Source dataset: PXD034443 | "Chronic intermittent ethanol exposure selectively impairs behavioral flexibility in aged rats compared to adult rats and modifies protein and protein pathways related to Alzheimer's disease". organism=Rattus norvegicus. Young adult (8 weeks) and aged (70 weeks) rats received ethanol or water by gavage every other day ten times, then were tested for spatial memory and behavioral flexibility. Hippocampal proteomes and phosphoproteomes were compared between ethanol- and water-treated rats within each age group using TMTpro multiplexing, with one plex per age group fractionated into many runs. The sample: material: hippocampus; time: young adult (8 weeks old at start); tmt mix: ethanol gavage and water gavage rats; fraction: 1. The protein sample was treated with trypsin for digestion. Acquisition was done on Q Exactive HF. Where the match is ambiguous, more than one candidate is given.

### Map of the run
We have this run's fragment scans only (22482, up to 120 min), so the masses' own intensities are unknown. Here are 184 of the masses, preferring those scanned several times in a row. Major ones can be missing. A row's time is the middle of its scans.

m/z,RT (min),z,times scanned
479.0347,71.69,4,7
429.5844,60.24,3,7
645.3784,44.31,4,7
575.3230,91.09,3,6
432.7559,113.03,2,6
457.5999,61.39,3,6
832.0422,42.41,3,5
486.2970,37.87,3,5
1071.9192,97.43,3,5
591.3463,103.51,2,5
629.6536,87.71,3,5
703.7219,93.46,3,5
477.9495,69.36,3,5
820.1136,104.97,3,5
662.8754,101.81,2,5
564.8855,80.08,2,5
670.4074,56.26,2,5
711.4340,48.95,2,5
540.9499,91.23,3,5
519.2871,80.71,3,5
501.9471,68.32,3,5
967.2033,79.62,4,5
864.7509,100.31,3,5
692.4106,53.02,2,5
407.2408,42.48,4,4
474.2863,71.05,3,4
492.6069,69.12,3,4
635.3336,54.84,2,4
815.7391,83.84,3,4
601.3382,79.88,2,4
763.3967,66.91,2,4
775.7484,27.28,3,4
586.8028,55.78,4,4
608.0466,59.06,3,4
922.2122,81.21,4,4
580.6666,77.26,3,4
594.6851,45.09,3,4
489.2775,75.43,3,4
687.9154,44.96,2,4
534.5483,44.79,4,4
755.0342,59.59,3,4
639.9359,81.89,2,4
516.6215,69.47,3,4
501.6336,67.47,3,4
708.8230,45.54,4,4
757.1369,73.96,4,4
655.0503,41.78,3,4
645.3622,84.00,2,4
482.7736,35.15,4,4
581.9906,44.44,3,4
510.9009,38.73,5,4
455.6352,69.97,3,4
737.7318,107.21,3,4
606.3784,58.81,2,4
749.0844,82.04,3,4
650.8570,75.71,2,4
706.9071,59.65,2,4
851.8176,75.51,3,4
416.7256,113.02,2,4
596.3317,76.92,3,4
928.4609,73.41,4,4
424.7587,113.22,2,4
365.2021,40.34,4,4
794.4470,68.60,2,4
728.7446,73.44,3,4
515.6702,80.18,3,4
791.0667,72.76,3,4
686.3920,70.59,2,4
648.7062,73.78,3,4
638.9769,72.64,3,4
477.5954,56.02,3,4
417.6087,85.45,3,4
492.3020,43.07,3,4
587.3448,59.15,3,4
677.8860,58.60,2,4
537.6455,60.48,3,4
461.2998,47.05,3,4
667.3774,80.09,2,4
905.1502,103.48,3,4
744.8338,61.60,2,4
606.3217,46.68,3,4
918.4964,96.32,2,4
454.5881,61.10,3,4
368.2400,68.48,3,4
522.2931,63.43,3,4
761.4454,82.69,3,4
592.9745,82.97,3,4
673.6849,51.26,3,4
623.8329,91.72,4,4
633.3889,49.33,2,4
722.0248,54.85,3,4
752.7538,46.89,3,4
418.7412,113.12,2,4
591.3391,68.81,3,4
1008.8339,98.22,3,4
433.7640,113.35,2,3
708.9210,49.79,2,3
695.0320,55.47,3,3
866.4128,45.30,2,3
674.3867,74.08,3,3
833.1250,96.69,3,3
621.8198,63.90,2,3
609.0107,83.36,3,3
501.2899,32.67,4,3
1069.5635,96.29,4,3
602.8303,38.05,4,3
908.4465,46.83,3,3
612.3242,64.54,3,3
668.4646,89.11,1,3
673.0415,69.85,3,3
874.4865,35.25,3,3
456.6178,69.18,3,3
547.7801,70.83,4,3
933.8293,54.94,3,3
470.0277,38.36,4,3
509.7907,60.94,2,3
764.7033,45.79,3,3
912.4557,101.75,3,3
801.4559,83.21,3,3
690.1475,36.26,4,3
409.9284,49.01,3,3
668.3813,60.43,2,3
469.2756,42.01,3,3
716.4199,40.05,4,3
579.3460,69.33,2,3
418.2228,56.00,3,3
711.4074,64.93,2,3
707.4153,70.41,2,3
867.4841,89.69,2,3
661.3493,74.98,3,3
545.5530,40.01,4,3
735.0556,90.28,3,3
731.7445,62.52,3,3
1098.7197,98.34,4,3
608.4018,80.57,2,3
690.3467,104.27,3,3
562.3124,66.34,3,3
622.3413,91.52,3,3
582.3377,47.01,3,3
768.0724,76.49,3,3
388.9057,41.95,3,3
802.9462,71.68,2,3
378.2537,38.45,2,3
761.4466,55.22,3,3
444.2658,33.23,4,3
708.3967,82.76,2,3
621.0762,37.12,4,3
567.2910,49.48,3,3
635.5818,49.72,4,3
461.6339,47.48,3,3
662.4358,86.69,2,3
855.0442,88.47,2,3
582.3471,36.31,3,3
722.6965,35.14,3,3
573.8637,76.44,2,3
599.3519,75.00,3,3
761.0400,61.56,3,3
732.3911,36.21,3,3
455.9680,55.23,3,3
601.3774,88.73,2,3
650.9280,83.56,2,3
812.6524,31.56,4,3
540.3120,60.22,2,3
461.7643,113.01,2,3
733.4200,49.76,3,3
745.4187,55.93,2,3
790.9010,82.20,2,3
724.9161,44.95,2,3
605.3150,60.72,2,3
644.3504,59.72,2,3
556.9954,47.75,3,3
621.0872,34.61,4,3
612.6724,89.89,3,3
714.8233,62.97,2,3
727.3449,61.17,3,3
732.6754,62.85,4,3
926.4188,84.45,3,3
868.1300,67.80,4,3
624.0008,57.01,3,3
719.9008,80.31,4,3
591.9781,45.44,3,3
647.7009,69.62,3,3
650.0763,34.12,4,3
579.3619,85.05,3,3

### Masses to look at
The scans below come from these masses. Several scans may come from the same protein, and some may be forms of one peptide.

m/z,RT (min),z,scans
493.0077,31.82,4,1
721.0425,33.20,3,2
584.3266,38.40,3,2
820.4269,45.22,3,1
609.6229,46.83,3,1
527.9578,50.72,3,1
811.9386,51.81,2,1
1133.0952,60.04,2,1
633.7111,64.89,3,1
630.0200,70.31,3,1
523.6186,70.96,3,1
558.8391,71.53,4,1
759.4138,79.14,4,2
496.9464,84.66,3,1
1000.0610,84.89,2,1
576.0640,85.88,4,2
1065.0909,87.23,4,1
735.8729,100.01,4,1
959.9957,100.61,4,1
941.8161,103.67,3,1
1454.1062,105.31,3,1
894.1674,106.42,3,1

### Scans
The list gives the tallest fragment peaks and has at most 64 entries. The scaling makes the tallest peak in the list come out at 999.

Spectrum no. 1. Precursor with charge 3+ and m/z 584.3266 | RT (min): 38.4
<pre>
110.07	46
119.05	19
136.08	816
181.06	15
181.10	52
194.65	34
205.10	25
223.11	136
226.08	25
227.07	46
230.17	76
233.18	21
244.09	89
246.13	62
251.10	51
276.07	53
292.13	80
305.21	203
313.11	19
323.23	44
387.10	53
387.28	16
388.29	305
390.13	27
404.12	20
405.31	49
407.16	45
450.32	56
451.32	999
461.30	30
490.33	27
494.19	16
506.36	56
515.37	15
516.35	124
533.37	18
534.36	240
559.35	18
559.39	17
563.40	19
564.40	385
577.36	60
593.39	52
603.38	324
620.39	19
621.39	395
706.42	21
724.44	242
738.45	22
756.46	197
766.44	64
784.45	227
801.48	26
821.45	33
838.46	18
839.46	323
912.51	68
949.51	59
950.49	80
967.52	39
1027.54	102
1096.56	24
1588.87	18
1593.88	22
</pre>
Fragment assignments: 136.08 (immonium Y), 223.11 (internal SY-CO), 244.09 (internal QD), 251.10 (internal SY), 276.07 (internal DC(+57.02)), 292.13 (internal YQ), 305.21 (cleaved tag), 404.12 (internal QDC(+57.02)), 405.31 (a1), 407.16 (internal YQD), 451.32 (y1), 494.19 (internal SYQD), 506.36 (a2), 516.35 (b2-H2O), 534.36 (b2), 564.40 (y2), 593.39 (a3), 603.38 (b3-H2O), 621.39 (b3), 706.42 (y3-H2O), 724.44 (y3), 756.46 (a4), 766.44 (b4-H2O), 784.45 (b4), 821.45 (y4-H2O), 839.46 (y4), 912.51 (b5), 949.51 (y5-H2O), 950.49 (y5-NH3), 967.52 (y5), 1027.54 (b6)
Proposed peptide: K(+304.21)TSYQDC(+57.02)IK(+304.21)
Probability correct: 90%
Other contenders: (+304.21)-KTSYQDC(+57.02)IK(+304.21) 10%

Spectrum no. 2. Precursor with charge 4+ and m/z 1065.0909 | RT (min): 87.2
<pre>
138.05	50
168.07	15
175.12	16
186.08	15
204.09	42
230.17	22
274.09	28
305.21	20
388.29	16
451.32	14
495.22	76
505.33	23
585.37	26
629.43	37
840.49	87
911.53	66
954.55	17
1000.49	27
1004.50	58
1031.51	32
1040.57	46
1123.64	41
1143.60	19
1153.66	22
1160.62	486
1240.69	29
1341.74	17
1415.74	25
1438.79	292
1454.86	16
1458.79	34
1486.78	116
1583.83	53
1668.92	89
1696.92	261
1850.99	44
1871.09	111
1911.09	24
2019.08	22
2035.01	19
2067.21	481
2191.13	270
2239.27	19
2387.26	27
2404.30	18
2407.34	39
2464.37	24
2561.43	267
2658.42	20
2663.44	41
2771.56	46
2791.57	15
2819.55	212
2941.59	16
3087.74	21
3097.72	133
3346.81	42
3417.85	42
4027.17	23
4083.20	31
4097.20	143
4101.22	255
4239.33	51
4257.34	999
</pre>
Fragment assignments: 175.12 (y1), 305.21 (cleaved tag), 495.22 (internal PGPAGD), 585.37 (y5), 629.43 (internal PVK(+304.21)), 840.49 (y8), 911.53 (y9), 1040.57 (y10), 1143.60 (b8-NH3), 1153.66 (y11), 1160.62 (b8), 1240.69 (y12), 1341.74 (y13), 1415.74 (b11), 1438.79 (y14), 1458.79 (a12), 1486.78 (b12), 1583.83 (b13), 1668.92 (a14), 1696.92 (b14), 1850.99 (b16), 1871.09 (y15), 2019.08 (b18), 2067.21 (y17), 2191.13 (b20), 2239.27 (y19), 2387.26 (b22), 2407.34 (y21), 2464.37 (y22), 2561.43 (y23), 2771.56 (y25), 2791.57 (a23), 2819.55 (b23), 3097.72 (y29), 3346.81 (b28), 3417.85 (b29), 4083.20 (b36), 4257.34 (precursor)
Proposed peptide: (+304.21)-ETSGRPLDPTGAPLPGPAGDPVK(+304.21)PTSLEAPSAPLLSR
Probability correct: 99%
Other contenders: none found

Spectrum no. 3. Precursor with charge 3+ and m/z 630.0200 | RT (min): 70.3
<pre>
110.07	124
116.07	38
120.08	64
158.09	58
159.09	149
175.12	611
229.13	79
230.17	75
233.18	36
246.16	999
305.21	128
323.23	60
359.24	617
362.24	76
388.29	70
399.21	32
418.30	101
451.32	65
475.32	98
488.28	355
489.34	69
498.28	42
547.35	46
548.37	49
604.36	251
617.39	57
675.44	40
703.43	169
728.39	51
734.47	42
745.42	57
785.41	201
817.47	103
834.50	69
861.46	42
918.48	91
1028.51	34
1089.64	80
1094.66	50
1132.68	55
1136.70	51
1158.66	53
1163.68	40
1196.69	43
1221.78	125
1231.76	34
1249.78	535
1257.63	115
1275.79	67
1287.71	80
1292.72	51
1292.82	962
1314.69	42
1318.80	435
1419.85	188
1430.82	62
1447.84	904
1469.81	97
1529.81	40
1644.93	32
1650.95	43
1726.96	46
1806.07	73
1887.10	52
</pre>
Fragment assignments: no ion series assigned
Proposed peptide: none found

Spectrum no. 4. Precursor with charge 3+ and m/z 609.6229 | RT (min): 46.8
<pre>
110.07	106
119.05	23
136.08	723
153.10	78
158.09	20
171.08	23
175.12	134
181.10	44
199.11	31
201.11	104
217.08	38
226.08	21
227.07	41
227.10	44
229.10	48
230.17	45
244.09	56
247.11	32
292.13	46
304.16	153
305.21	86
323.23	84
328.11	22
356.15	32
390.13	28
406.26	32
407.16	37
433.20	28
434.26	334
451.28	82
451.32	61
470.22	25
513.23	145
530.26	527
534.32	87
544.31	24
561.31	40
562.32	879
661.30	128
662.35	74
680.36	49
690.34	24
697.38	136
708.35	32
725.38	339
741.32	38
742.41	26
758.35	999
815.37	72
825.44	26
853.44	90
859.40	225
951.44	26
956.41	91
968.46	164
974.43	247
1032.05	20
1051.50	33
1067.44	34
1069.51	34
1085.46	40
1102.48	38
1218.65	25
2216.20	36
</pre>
Fragment assignments: 136.08 (immonium Y), 158.09 (y1-NH3), 175.12 (y1), 181.10 (internal TP-H2O), 199.11 (internal TP), 201.11 (internal PM-CO), 217.08 (internal DT), 227.10 (internal PE), 229.10 (internal PM), 244.09 (internal QD), 292.13 (internal QY), 304.16 (y2), 305.21 (cleaved tag), 356.15 (internal PEE), 406.26 (a1), 407.16 (internal YQD), 433.20 (y3), 434.26 (b1), 513.23 (y4-NH3), 530.26 (y4), 534.32 (a2), 544.31 (b2-H2O), 562.32 (b2), 661.30 (y5), 697.38 (a3), 708.35 (b3-NH3), 725.38 (b3), 741.32 (y6-NH3), 758.35 (y6), 825.44 (a4), 853.44 (b4), 859.40 (y7), 951.44 (b5-NH3), 956.41 (y8-H2O), 968.46 (b5), 974.43 (y8), 1051.50 (b6-H2O), 1069.51 (b6), 1085.46 (y9-NH3), 1102.48 (y9)
Proposed peptide: (+304.21)-EQYQDTPMPEER
Probability correct: 99%
Other contenders: none found

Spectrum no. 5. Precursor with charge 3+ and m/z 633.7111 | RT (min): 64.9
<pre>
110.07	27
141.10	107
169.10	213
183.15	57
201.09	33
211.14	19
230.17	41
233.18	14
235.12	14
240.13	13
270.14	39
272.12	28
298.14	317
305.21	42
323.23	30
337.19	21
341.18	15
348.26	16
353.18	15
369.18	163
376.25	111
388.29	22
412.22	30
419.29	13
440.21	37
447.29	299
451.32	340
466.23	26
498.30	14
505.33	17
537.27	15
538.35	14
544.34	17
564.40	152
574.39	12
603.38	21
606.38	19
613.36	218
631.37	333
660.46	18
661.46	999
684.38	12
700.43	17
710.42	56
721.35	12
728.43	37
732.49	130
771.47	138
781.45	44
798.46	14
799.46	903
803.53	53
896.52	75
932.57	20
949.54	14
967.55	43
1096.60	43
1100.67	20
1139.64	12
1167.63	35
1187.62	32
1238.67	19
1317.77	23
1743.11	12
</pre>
Fragment assignments: 141.10 (internal AP-CO), 169.10 (internal AP), 183.15 (internal PL-CO), 201.09 (internal AE), 211.14 (internal PL), 240.13 (internal APA), 272.12 (internal AEA), 298.14 (internal PAE), 305.21 (cleaved tag), 337.19 (internal PAPA), 348.26 (a1), 353.18 (internal APSP), 369.18 (internal APAE), 376.25 (b1), 419.29 (a2), 440.21 (internal PAEAA), 447.29 (b2), 451.32 (y1), 466.23 (internal PAPAE), 537.27 (internal PAPAEA), 544.34 (b3), 564.40 (y2), 603.38 (a4), 613.36 (b4-H2O), 631.37 (b4), 661.46 (y3), 700.43 (a5), 710.42 (b5-H2O), 728.43 (b5), 732.49 (y4), 771.47 (a6), 781.45 (b6-H2O), 799.46 (b6), 803.53 (y5), 896.52 (b7), 932.57 (y6), 949.54 (b8-H2O), 967.55 (b8), 1096.60 (b9), 1100.67 (y8), 1139.64 (a10), 1167.63 (b10), 1238.67 (b11)
Proposed peptide: (+304.21)-AAPSPAPAEAAPLK(+304.21)
Probability correct: 99%
Other contenders: none found

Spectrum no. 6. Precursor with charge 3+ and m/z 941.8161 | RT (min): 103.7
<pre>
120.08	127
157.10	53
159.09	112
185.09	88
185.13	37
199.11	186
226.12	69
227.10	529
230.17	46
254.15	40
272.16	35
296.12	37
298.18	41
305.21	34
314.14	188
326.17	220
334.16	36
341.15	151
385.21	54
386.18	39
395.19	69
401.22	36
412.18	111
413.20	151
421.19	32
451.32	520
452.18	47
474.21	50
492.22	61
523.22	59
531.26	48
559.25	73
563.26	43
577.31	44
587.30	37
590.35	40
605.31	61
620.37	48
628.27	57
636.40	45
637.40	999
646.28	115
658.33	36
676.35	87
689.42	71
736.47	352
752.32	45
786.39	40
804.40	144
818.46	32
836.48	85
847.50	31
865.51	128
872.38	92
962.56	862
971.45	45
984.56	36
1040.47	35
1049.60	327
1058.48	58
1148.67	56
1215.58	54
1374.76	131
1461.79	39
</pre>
Fragment assignments: 120.08 (immonium F), 157.10 (internal SP-CO), 159.09 (immonium W), 185.09 (internal SP), 185.13 (b2), 199.11 (internal PE-CO), 226.12 (internal QP), 227.10 (internal PE), 254.15 (b3-H2O), 272.16 (b3), 296.12 (internal SPE-H2O), 305.21 (cleaved tag), 314.14 (internal SPE), 326.17 (internal PEV), 334.16 (internal FW), 341.15 (internal PQD), 386.18 (internal WAQ), 401.22 (b4-H2O), 412.18 (internal PQDA), 413.20 (internal SPEV), 421.19 (internal SFW), 451.32 (y1), 492.22 (internal ASFW), 559.25 (internal PQDAF), 577.31 (a5), 587.30 (b5-H2O), 605.31 (b5), 620.37 (y2-NH3), 637.40 (y2), 646.28 (internal PQDAFS), 658.33 (b6-H2O), 676.35 (b6), 736.47 (y3), 786.39 (b7-H2O), 804.40 (b7), 847.50 (y4-H2O), 865.51 (y4), 962.56 (y5), 1049.60 (y6), 1148.67 (y7), 1215.58 (b11), 1374.76 (y9), 1461.79 (y10)
Proposed peptide: LASFWAQPQDAFSPEVSPEVWK(+304.21)
Probability correct: 99%
Other contenders: none found

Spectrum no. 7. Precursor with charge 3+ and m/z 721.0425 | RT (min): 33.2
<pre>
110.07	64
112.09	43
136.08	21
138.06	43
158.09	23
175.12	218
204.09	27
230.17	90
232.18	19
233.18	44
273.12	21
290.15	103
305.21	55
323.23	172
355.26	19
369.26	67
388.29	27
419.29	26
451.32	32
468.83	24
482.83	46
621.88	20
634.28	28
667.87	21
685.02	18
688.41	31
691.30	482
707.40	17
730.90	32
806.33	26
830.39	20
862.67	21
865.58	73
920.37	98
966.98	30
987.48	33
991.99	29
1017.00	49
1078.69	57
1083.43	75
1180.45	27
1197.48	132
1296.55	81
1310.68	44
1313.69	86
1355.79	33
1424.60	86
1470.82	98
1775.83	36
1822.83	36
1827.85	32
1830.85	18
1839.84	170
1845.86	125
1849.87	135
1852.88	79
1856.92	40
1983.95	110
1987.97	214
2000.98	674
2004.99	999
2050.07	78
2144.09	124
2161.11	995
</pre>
Fragment assignments: 112.09 (immonium R-NH3), 136.08 (immonium Y), 158.09 (y1-NH3), 175.12 (y1), 273.12 (y2-NH3), 290.15 (y2), 305.21 (cleaved tag), 369.26 (b1^2), 482.83 (b3^2), 634.28 (y5), 691.30 (y6), 806.33 (y7), 865.58 (b2), 920.37 (y8), 1078.69 (b4), 1083.43 (y9), 1180.45 (y10-NH3), 1197.48 (y10), 1296.55 (y11), 1355.79 (b6), 1424.60 (y12), 1470.82 (b7), 2161.11 (precursor)
Proposed peptide: (+304.21)-K(+304.21)QVNYNDGSQEDR
Probability correct: 99%
Other contenders: none found

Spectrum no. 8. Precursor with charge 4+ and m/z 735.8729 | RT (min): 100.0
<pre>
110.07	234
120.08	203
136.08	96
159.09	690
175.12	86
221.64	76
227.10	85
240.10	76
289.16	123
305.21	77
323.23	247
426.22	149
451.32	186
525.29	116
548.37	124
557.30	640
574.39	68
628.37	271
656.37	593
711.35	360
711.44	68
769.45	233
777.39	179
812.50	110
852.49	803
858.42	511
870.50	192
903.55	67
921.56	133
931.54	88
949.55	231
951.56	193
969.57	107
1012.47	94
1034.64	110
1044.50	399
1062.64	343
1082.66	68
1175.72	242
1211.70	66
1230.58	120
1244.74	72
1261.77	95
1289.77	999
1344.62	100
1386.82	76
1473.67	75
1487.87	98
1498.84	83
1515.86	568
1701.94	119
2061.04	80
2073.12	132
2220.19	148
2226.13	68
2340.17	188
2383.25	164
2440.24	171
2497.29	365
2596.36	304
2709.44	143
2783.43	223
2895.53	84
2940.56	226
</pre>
Fragment assignments: 110.07 (immonium H), 120.08 (immonium F), 159.09 (immonium W), 175.12 (y1), 221.64 (b1^2), 289.16 (y3), 305.21 (cleaved tag), 426.22 (y4), 525.29 (y5), 557.30 (b2), 628.37 (a3), 656.37 (b3), 711.35 (y7), 769.45 (b4), 852.49 (b5-H2O), 858.42 (y8), 870.50 (b5), 951.56 (b6-H2O), 969.57 (b6), 1044.50 (y9), 1082.66 (b7), 1211.70 (b8), 1230.58 (y10), 1344.62 (y11), 1473.67 (y12)
Proposed peptide: (+304.21)-HDVITVLEQQENWWFGEVHGGR
Probability correct: 99%
Other contenders: none found

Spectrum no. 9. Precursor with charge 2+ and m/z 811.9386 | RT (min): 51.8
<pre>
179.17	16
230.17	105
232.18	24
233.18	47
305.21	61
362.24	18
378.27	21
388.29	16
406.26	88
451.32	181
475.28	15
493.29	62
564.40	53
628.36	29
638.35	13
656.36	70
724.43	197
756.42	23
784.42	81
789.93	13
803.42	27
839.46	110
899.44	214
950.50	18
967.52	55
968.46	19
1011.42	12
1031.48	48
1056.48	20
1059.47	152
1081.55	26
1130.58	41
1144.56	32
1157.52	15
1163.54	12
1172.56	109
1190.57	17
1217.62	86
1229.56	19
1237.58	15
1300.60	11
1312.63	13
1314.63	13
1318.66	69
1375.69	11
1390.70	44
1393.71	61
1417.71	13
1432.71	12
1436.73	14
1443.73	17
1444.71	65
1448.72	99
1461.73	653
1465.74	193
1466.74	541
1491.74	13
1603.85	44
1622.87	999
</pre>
Relative to scan 1, the neutral mass is about 128.10 Da lighter. Shared peaks include that scan's y1, y2, y3, y4 and y5. Shifted by that mass: scan 1's b2 to 406.26 (b1 here), b3 to 493.29 (b2 here), b4 to 656.36 (b3 here), b5 to 784.42 (b4 here), b6 to 899.44 (b5 here).
Fragment assignments: 305.21 (cleaved tag), 378.27 (a1), 406.26 (b1), 451.32 (y1), 475.28 (b2-H2O), 493.29 (b2), 564.40 (y2), 628.36 (a3), 638.35 (b3-H2O), 656.36 (b3), 724.43 (y3), 756.42 (a4), 784.42 (b4), 803.42 (precursor-NH3^2), 839.46 (y4), 899.44 (b5), 950.50 (y5-NH3), 967.52 (y5), 1031.48 (a6), 1059.47 (b6), 1130.58 (y6), 1144.56 (a7), 1172.56 (b7), 1217.62 (y7), 1622.87 (precursor)
Proposed peptide: (+304.21)-TSYQDC(+57.02)IK(+304.21)
Probability correct: 99%
Other contenders: none found

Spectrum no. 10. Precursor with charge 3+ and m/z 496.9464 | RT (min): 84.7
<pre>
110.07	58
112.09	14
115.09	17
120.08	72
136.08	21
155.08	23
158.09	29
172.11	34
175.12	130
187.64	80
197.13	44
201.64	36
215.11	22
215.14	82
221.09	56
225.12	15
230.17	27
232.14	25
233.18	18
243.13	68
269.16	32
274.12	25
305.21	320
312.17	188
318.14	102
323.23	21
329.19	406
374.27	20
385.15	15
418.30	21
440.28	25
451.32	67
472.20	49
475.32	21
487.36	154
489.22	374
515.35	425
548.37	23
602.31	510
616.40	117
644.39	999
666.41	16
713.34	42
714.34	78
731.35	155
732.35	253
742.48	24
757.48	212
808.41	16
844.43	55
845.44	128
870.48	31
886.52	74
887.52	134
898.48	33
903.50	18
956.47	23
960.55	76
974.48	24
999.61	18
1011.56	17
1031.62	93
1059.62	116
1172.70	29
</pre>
Fragment assignments: no ion series assigned
Proposed peptide: unidentified

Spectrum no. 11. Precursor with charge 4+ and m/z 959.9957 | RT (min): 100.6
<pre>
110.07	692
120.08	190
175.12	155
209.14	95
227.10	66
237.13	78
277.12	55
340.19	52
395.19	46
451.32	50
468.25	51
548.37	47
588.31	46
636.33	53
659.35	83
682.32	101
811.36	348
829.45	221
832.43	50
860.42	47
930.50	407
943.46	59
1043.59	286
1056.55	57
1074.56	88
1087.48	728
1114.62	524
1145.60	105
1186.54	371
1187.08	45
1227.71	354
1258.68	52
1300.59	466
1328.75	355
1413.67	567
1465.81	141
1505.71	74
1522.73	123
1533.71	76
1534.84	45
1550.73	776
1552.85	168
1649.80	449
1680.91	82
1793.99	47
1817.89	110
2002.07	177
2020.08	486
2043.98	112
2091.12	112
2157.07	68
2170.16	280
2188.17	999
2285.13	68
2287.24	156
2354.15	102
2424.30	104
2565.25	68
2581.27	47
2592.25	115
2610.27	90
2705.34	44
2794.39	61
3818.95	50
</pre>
Fragment assignments: 110.07 (immonium H), 120.08 (immonium F), 175.12 (y1), 209.14 (internal HV-CO), 227.10 (internal PE), 237.13 (internal HV), 277.12 (internal EF), 340.19 (internal PEL), 395.19 (internal PAPE), 468.25 (internal PELQ), 588.31 (y5), 636.33 (internal PAPELQ), 659.35 (y6), 682.32 (b3), 811.36 (b4), 829.45 (y8), 930.50 (y9), 1043.59 (y10), 1087.48 (b6), 1114.62 (y11), 1145.60 (b29^3), 1186.54 (b7), 1227.71 (y12), 1300.59 (b8), 1328.75 (y13), 1413.67 (b9), 1465.81 (y14), 1522.73 (a10), 1533.71 (b10-NH3), 1534.84 (y15-H2O), 1550.73 (b10), 1552.85 (y15), 1649.80 (b11), 1680.91 (y16), 1793.99 (y17), 1817.89 (b13), 2002.07 (y19-H2O), 2020.08 (y19), 2043.98 (b15), 2091.12 (y20), 2157.07 (b16), 2170.16 (y21-H2O), 2188.17 (y21), 2285.13 (b17), 2287.24 (y22), 2354.15 (b18-H2O), 2424.30 (y23), 2592.25 (b20-H2O), 2610.27 (b20), 2705.34 (b21-H2O), 2794.39 (b22)
Proposed peptide: (+304.21)-MMDEFEVNIHVPAPELQSHTIAITGLAANLDR
Probability correct: 99%
Other contenders: none found

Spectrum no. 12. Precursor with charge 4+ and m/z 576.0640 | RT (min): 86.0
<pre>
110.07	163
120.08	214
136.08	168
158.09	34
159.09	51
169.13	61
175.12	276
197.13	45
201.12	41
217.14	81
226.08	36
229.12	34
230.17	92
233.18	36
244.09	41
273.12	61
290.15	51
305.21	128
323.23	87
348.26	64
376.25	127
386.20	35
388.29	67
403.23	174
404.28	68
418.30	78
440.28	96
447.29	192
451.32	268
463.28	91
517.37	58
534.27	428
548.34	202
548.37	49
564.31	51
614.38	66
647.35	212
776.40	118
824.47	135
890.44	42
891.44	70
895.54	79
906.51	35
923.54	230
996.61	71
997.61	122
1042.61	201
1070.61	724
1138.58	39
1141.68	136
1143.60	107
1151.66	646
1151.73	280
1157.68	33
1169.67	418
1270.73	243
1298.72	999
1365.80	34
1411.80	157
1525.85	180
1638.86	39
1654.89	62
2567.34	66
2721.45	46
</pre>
Fragment assignments: 110.07 (immonium H), 120.08 (immonium F), 158.09 (y1-NH3), 175.12 (y1), 201.12 (internal EV-CO), 226.08 (internal NE-H2O), 229.12 (internal EV), 244.09 (internal NE), 273.12 (y2-NH3), 290.15 (y2), 305.21 (cleaved tag), 386.20 (y3-NH3), 403.23 (y3), 534.27 (y4), 647.35 (y5), 776.40 (y6), 824.47 (b4), 890.44 (y7), 895.54 (a5), 906.51 (b5-NH3), 923.54 (b5), 1042.61 (a6), 1070.61 (b6), 1141.68 (a7), 1151.66 (b7-H2O), 1169.67 (b7), 1270.73 (a8), 1298.72 (b8), 1411.80 (b9), 1525.85 (b10), 1654.89 (b11)
Proposed peptide: (+304.21)-RPHEVFVELNELMLDR
Probability correct: 99%
Other contenders: none found

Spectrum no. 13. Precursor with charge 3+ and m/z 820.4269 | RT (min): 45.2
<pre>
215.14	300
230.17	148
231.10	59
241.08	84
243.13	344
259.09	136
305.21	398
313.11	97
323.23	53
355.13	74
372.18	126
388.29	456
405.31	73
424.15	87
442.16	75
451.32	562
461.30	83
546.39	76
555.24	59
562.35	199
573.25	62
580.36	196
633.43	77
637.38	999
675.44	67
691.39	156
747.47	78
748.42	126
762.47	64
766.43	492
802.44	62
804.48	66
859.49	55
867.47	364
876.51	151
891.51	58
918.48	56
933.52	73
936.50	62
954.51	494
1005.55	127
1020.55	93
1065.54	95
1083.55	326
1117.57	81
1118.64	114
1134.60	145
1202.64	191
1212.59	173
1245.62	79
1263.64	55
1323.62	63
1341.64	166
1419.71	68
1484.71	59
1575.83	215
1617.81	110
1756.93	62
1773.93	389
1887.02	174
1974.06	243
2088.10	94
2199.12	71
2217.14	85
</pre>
Fragment assignments: 215.14 (a2), 231.10 (internal TE), 241.08 (internal EE-H2O), 243.13 (b2), 259.09 (internal EE), 305.21 (cleaved tag), 372.18 (b3), 451.32 (y1), 546.39 (internal LK(+304.21)), 555.24 (b5-H2O), 562.35 (y2-H2O), 573.25 (b5), 580.36 (y2), 633.43 (internal SLK(+304.21)), 637.38 (y3), 675.44 (internal LK(+304.21)E), 691.39 (internal K(+304.21)EE), 747.47 (internal NSLK(+304.21)), 748.42 (y4-H2O), 762.47 (internal SLK(+304.21)E), 766.43 (y4), 804.48 (internal LK(+304.21)EE), 867.47 (y5), 936.50 (y6-H2O), 954.51 (y6), 1065.54 (y7-H2O), 1083.55 (y7), 1118.64 (b7), 1212.59 (y8), 1323.62 (y9-H2O), 1341.64 (y9), 1773.93 (y10), 1887.02 (y11), 1974.06 (y12), 2088.10 (y13), 2199.12 (y14-H2O), 2217.14 (y14)
Proposed peptide: IEENSLK(+304.21)EEESTEGEK(+304.21)
Probability correct: 99%
Other contenders: none found

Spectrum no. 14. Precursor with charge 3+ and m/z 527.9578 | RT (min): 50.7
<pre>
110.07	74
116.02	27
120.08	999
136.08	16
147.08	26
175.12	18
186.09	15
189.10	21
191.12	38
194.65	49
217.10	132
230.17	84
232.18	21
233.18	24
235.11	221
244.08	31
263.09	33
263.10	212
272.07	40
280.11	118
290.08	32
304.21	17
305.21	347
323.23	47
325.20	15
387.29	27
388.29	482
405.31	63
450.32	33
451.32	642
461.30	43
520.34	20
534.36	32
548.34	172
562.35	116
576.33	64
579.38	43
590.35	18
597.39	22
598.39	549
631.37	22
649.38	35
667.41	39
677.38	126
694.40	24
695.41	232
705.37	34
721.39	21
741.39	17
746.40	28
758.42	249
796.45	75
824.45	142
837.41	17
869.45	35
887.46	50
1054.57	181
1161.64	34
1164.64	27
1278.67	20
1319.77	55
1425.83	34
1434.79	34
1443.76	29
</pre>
Fragment assignments: 120.08 (immonium F), 235.11 (a2), 263.10 (b2), 272.07 (internal EC(+57.02)-H2O), 290.08 (internal EC(+57.02)), 305.21 (cleaved tag), 451.32 (y1), 520.34 (internal DK(+304.21)-CO), 534.36 (internal K(+304.21)E-CO), 548.34 (internal DK(+304.21)), 562.35 (internal K(+304.21)E), 598.39 (y2), 667.41 (a3), 677.38 (internal DK(+304.21)E), 695.41 (b3), 741.39 (y3-NH3), 758.42 (y3), 796.45 (a4), 824.45 (b4), 837.41 (internal DK(+304.21)EC(+57.02)), 869.45 (y4-H2O), 887.46 (y4), 1319.77 (y5), 1434.79 (y6)
Proposed peptide: FDK(+304.21)EC(+57.02)FK(+304.21)
Probability correct: 99%
Other contenders: none found

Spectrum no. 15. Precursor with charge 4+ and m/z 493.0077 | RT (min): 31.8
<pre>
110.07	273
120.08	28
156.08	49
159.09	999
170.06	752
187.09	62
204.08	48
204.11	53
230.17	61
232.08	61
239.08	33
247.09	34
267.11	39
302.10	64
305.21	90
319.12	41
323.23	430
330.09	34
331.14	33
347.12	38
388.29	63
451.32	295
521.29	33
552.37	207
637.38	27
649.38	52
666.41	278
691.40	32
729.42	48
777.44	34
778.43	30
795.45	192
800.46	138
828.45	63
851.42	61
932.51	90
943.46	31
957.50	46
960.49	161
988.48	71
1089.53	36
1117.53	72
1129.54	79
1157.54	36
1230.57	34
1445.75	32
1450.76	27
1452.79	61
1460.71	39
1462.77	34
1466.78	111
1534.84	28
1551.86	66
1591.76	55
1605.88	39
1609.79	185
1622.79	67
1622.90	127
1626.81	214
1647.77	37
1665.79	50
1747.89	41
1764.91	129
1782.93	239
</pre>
Fragment assignments: 110.07 (immonium H), 159.09 (immonium W), 305.21 (cleaved tag), 331.14 (internal C(+57.02)AV), 451.32 (y1), 552.37 (y2), 649.38 (y3-NH3), 666.41 (y3), 777.44 (y4-H2O), 778.43 (y4-NH3), 795.45 (y4), 932.51 (y5), 1460.71 (y10-H2O)
Proposed peptide: (+304.21)-WC(+57.02)AVSEHENTK(+304.21)
Probability correct: 99%
Other contenders: none found

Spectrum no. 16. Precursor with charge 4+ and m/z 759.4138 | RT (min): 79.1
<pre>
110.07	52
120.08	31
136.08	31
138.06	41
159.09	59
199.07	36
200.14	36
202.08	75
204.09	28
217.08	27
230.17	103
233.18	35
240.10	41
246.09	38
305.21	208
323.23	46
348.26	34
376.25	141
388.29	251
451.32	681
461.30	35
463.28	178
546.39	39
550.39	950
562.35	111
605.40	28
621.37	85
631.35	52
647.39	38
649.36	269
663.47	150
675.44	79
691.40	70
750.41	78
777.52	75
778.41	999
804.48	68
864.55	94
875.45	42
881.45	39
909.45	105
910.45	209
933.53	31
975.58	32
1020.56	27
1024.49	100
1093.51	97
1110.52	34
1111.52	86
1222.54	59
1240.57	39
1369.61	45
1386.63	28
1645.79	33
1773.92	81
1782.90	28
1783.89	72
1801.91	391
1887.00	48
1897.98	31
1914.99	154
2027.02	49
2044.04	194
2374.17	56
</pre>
Fragment assignments: 159.09 (immonium W), 199.07 (internal SE-H2O), 202.08 (internal NS), 217.08 (internal SE), 246.09 (internal MN), 305.21 (cleaved tag), 348.26 (a1), 376.25 (b1), 451.32 (y1), 463.28 (b2), 546.39 (internal K(+304.21)L), 550.39 (y2), 562.35 (internal EK(+304.21)), 621.37 (a3), 631.35 (b3-H2O), 649.36 (b3), 663.47 (y3), 675.44 (internal EK(+304.21)L), 691.40 (internal EEK(+304.21)), 750.41 (a4), 777.52 (y4), 778.41 (b4), 804.48 (internal EEK(+304.21)L), 864.55 (y5), 881.45 (a5), 909.45 (b5), 975.58 (y6-NH3), 1110.52 (b7), 1222.54 (b8-NH3), 1782.90 (b10-H2O), 1783.89 (b10-NH3)
Proposed peptide: (+304.21)-ASWEMNSEEK(+304.21)LEQSNIVK(+304.21)
Probability correct: 99%
Other contenders: none found

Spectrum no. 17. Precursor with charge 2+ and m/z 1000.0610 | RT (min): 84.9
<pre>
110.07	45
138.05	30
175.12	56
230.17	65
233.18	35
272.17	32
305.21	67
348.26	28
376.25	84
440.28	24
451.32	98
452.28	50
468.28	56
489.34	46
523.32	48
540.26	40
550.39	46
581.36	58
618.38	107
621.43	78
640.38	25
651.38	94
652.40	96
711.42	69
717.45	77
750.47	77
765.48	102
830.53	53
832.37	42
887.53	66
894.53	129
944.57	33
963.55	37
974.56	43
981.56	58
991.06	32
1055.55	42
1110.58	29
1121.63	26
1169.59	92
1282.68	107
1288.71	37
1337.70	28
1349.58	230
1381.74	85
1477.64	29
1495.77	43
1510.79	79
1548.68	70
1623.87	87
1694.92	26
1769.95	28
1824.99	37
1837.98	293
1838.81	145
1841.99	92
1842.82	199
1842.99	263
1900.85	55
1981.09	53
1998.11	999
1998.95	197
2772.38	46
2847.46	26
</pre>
Fragment assignments: 175.12 (y1), 272.17 (y2), 305.21 (cleaved tag), 348.26 (a1), 376.25 (b1), 489.34 (b2), 618.38 (b3), 640.38 (y6), 711.42 (y7), 717.45 (b4), 830.53 (b5), 944.57 (b6), 991.06 (precursor-H2O^2), 1055.55 (y10), 1169.59 (y11), 1282.68 (y12), 1288.71 (b9), 1381.74 (y13), 1510.79 (y14), 1623.87 (y15), 1824.99 (b15)
Proposed peptide: (+304.21)-ALEVLNSQEAGPTLPR
Probability correct: 99%
Other contenders: none found

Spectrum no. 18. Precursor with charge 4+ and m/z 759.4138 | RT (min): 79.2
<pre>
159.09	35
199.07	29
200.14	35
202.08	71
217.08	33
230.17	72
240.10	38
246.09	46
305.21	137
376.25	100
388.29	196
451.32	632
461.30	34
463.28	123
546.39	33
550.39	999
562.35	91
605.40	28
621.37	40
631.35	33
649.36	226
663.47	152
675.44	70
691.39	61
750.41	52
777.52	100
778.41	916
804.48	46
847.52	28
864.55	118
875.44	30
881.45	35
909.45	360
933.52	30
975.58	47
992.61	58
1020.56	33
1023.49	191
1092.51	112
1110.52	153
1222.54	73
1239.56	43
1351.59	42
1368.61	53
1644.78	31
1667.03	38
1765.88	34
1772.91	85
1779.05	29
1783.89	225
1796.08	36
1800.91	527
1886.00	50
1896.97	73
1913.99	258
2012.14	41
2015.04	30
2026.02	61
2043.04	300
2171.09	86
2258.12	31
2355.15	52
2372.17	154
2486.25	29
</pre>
The same precursor as scan 16 and at about the same time. The peaks in common include that scan's b4, b5, b7, y1, y2, y3, y4 and y5.
Fragment assignments: 159.09 (immonium W), 199.07 (internal SE-H2O), 202.08 (internal NS), 217.08 (internal SE), 246.09 (internal MN), 305.21 (cleaved tag), 376.25 (b1), 451.32 (y1), 463.28 (b2), 546.39 (internal K(+304.21)L), 550.39 (y2), 562.35 (internal EK(+304.21)), 621.37 (a3), 631.35 (b3-H2O), 649.36 (b3), 663.47 (y3), 675.44 (internal EK(+304.21)L), 691.39 (internal EEK(+304.21)), 750.41 (a4), 777.52 (y4), 778.41 (b4), 804.48 (internal EEK(+304.21)L), 847.52 (y5-NH3), 864.55 (y5), 881.45 (a5), 909.45 (b5), 975.58 (y6-NH3), 992.61 (y6), 1023.49 (b6), 1092.51 (b7-H2O), 1110.52 (b7), 1222.54 (b8-NH3), 1239.56 (b8), 1351.59 (b9-NH3), 1368.61 (b9), 1667.03 (y9), 1772.91 (a10), 1779.05 (y10-NH3), 1783.89 (b10-NH3), 1796.08 (y10), 1800.91 (b10), 1886.00 (a11), 1896.97 (b11-NH3), 1913.99 (b11), 2012.14 (y12), 2015.04 (a12), 2026.02 (b12-NH3), 2043.04 (b12), 2171.09 (b13), 2258.12 (b14), 2355.15 (b15-NH3), 2372.17 (b15)
Proposed peptide: (+304.21)-ASWEMNSEEK(+304.21)LEQSNIVK(+304.21)
Probability correct: 99%
Other contenders: none found

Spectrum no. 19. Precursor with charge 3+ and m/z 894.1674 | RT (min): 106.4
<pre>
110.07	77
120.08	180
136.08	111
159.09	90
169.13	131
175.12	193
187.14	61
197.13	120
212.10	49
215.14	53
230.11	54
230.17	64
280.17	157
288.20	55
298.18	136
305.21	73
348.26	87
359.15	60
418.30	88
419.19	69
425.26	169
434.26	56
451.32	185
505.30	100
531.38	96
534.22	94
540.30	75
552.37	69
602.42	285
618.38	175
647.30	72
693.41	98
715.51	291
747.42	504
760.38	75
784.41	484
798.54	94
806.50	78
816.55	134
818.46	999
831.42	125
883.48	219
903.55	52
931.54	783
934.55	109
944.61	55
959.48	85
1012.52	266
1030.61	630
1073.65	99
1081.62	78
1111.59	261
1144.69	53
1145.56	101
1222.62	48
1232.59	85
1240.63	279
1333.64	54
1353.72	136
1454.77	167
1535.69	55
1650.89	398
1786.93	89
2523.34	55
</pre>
Fragment assignments: 110.07 (immonium H), 120.08 (immonium F), 169.13 (internal VP-CO), 175.12 (y1), 187.14 (internal TI-CO), 197.13 (internal VP), 215.14 (internal TI), 280.17 (internal PVT-H2O), 298.18 (internal PVT), 305.21 (cleaved tag), 425.26 (y3), 434.26 (b1), 505.30 (b2), 540.30 (internal PVTIE), 618.38 (b3), 747.42 (b4), 784.41 (y6), 818.46 (b5), 883.48 (y7), 903.55 (a6), 931.54 (b6), 1012.52 (y8), 1030.61 (b7), 1111.59 (y9), 1222.62 (y10-H2O), 1240.63 (y10), 1353.72 (y11), 1454.77 (y12), 1650.89 (y14)
Proposed peptide: (+304.21)-EALEALVPVTIEVEVPFDLHR
Probability correct: 99%
Other contenders: none found

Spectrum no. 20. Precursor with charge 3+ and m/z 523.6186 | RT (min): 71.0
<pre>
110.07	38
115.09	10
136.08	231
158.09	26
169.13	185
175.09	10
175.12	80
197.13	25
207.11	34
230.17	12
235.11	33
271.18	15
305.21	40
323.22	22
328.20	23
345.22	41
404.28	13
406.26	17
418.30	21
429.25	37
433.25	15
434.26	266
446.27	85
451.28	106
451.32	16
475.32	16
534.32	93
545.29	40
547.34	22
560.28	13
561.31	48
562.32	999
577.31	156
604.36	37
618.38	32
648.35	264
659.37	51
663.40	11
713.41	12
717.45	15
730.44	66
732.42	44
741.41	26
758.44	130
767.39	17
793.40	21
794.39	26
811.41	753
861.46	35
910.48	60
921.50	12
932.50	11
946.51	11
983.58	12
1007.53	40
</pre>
Fragment assignments: 136.08 (immonium Y), 158.09 (y1-NH3), 169.13 (internal PV-CO), 175.12 (y1), 197.13 (internal PV), 207.11 (internal YA-CO), 235.11 (internal YA), 271.18 (y2-NH3), 305.21 (cleaved tag), 328.20 (y3-NH3), 345.22 (y3), 406.26 (a1), 429.25 (y4-NH3), 434.26 (b1), 446.27 (y4), 534.32 (a2), 545.29 (b2-NH3), 560.28 (y5-NH3), 562.32 (b2), 577.31 (y5), 648.35 (y6), 659.37 (b3), 730.44 (a4), 741.41 (b4-NH3), 758.44 (b4), 793.40 (y7-H2O), 794.39 (y7-NH3), 811.41 (y7), 910.48 (y8), 921.50 (b5), 1007.53 (y9)
Proposed peptide: (+304.21)-EQPVYAMTGLR
Probability correct: 99%
Other contenders: none found

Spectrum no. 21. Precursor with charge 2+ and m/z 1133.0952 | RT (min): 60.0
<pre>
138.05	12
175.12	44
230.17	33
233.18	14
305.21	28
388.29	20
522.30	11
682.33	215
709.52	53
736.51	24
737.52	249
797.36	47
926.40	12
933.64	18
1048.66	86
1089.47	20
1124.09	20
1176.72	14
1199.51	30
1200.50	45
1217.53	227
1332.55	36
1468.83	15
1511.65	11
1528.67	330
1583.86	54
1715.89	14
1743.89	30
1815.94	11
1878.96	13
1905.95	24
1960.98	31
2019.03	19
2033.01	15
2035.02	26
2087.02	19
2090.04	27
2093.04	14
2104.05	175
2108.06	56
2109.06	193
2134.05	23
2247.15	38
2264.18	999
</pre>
Fragment assignments: 175.12 (y1), 305.21 (cleaved tag), 522.30 (y4), 682.33 (y5), 709.52 (a1), 737.52 (b1), 797.36 (y6), 926.40 (y7), 933.64 (b3), 1048.66 (b4), 1089.47 (y8), 1124.09 (precursor-H2O^2), 1176.72 (b5), 1199.51 (y9-H2O), 1200.50 (y9-NH3), 1217.53 (y9), 1332.55 (y10), 1468.83 (b7), 1511.65 (y12-NH3), 1528.67 (y12), 1583.86 (b8), 1715.89 (a9), 1743.89 (b9)
Proposed peptide: (+304.21)-K(+304.21)PVDQYEDC(+57.02)YLAR
Probability correct: 99%
Other contenders: none found

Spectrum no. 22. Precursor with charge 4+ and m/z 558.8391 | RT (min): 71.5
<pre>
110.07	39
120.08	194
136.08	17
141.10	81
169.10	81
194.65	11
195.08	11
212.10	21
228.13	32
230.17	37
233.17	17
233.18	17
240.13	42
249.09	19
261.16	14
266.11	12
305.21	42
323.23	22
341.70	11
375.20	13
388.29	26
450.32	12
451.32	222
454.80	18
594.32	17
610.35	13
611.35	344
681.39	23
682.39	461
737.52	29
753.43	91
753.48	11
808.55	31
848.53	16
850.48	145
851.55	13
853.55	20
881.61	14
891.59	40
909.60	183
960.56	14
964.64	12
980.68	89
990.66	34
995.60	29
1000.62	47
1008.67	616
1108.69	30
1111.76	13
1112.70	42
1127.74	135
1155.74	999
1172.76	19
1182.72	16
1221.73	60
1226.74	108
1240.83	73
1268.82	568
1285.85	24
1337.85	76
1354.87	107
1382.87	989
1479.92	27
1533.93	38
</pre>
Fragment assignments: 120.08 (immonium F), 141.10 (internal PA-CO), 169.10 (internal PA), 212.10 (internal NP), 228.13 (internal LN), 233.17 (internal FL-CO), 240.13 (internal PAA), 261.16 (internal FL), 305.21 (cleaved tag), 341.70 (y3^2), 375.20 (internal FLN), 451.32 (y1), 594.32 (y2-NH3), 611.35 (y2), 682.39 (y3), 737.52 (b1), 753.43 (y4), 808.55 (b2), 850.48 (y5), 881.61 (a3), 891.59 (b3-H2O), 909.60 (b3), 980.68 (a4), 990.66 (b4-H2O), 1008.67 (b4), 1127.74 (a5), 1155.74 (b5), 1240.83 (a6), 1268.82 (b6), 1354.87 (a7), 1382.87 (b7), 1479.92 (b8), 1533.93 (b9-NH3)
Proposed peptide: (+304.21)-K(+304.21)ATVFLNPAAC(+57.02)K(+304.21)
Probability correct: 99%
Other contenders: none found

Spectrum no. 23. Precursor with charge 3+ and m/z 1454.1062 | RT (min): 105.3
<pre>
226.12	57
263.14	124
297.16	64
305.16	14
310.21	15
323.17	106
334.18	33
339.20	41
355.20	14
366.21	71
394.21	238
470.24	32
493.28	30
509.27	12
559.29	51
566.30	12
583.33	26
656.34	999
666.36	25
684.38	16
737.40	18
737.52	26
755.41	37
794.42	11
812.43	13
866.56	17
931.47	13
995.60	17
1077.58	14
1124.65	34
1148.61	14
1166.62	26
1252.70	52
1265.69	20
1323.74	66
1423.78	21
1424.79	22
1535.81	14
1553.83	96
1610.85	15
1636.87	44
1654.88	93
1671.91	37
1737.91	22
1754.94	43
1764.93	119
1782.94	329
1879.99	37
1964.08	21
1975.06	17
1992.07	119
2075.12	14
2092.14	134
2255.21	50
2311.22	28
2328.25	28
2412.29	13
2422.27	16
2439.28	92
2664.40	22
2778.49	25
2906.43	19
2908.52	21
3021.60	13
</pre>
Fragment assignments: no ion series assigned
Proposed peptide: unidentified

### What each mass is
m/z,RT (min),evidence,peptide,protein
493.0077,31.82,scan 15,(+304.21)-WC(+57.02)AVSEHENTK(+304.21),Tf
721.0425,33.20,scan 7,(+304.21)-K(+304.21)QVNYNDGSQEDR,Chd4
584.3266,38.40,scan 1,K(+304.21)TSYQDC(+57.02)IK(+304.21) (site uncertain),Tf
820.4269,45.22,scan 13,IEENSLK(+304.21)EEESTEGEK(+304.21),Chd4
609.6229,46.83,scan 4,(+304.21)-EQYQDTPMPEER,Pkp2 (or a close relative)
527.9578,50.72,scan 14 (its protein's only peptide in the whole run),FDK(+304.21)EC(+57.02)FK(+304.21),Ptk2 (rests on one peptide)
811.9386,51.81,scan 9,(+304.21)-TSYQDC(+57.02)IK(+304.21),Tf
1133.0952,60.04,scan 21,(+304.21)-K(+304.21)PVDQYEDC(+57.02)YLAR,Tf
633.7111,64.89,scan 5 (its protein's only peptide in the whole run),(+304.21)-AAPSPAPAEAAPLK(+304.21),Bag3 (rests on one peptide)
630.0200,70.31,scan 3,no label,-
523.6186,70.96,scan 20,(+304.21)-EQPVYAMTGLR,Agk
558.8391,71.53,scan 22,(+304.21)-K(+304.21)ATVFLNPAAC(+57.02)K(+304.21),Agk
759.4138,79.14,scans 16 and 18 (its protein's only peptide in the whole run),(+304.21)-ASWEMNSEEK(+304.21)LEQSNIVK(+304.21),Fkbp4 (rests on one peptide)
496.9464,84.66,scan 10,no label,-
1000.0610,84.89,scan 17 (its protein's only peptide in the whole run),(+304.21)-ALEVLNSQEAGPTLPR,a variant or close relative of Enah (rests on one peptide)
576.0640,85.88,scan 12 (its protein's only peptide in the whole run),(+304.21)-RPHEVFVELNELMLDR,Slc4a3 (rests on one peptide)
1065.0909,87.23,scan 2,(+304.21)-ETSGRPLDPTGAPLPGPAGDPVK(+304.21)PTSLEAPSAPLLSR,Pnpla6
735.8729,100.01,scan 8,(+304.21)-HDVITVLEQQENWWFGEVHGGR,Itsn2
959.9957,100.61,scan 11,(+304.21)-MMDEFEVNIHVPAPELQSHTIAITGLAANLDR,Hdlbp
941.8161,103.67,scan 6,LASFWAQPQDAFSPEVSPEVWK(+304.21),Agk
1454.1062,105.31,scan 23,no label,-
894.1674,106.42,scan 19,(+304.21)-EALEALVPVTIEVEVPFDLHR,Hdlbp

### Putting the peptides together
- Scans 1, 9, 15 and 21: 4 peptides of Serotransferrin (Tf, P12346). These scans cover residues 27-37, 61-69 and 252-264 of its 698 residues.
- Scans 6, 20 and 22: 3 peptides of Acylglycerol kinase, mitochondrial (Agk, D3Z9L0). These scans cover residues 131-142, 269-279 and 351-372 of its 490 residues.
- Scans 7 and 13: 2 peptides of Chromodomain-helicase-DNA-binding protein 4 (Chd4, E9PU01). These scans cover residues 1341-1353 and 1566-1581 of its 1928 residues.
- Scans 11 and 19: 2 peptides of Vigilin (Hdlbp, Q9Z1A6). These scans cover residues 965-985 and 998-1029 of its 1268 residues.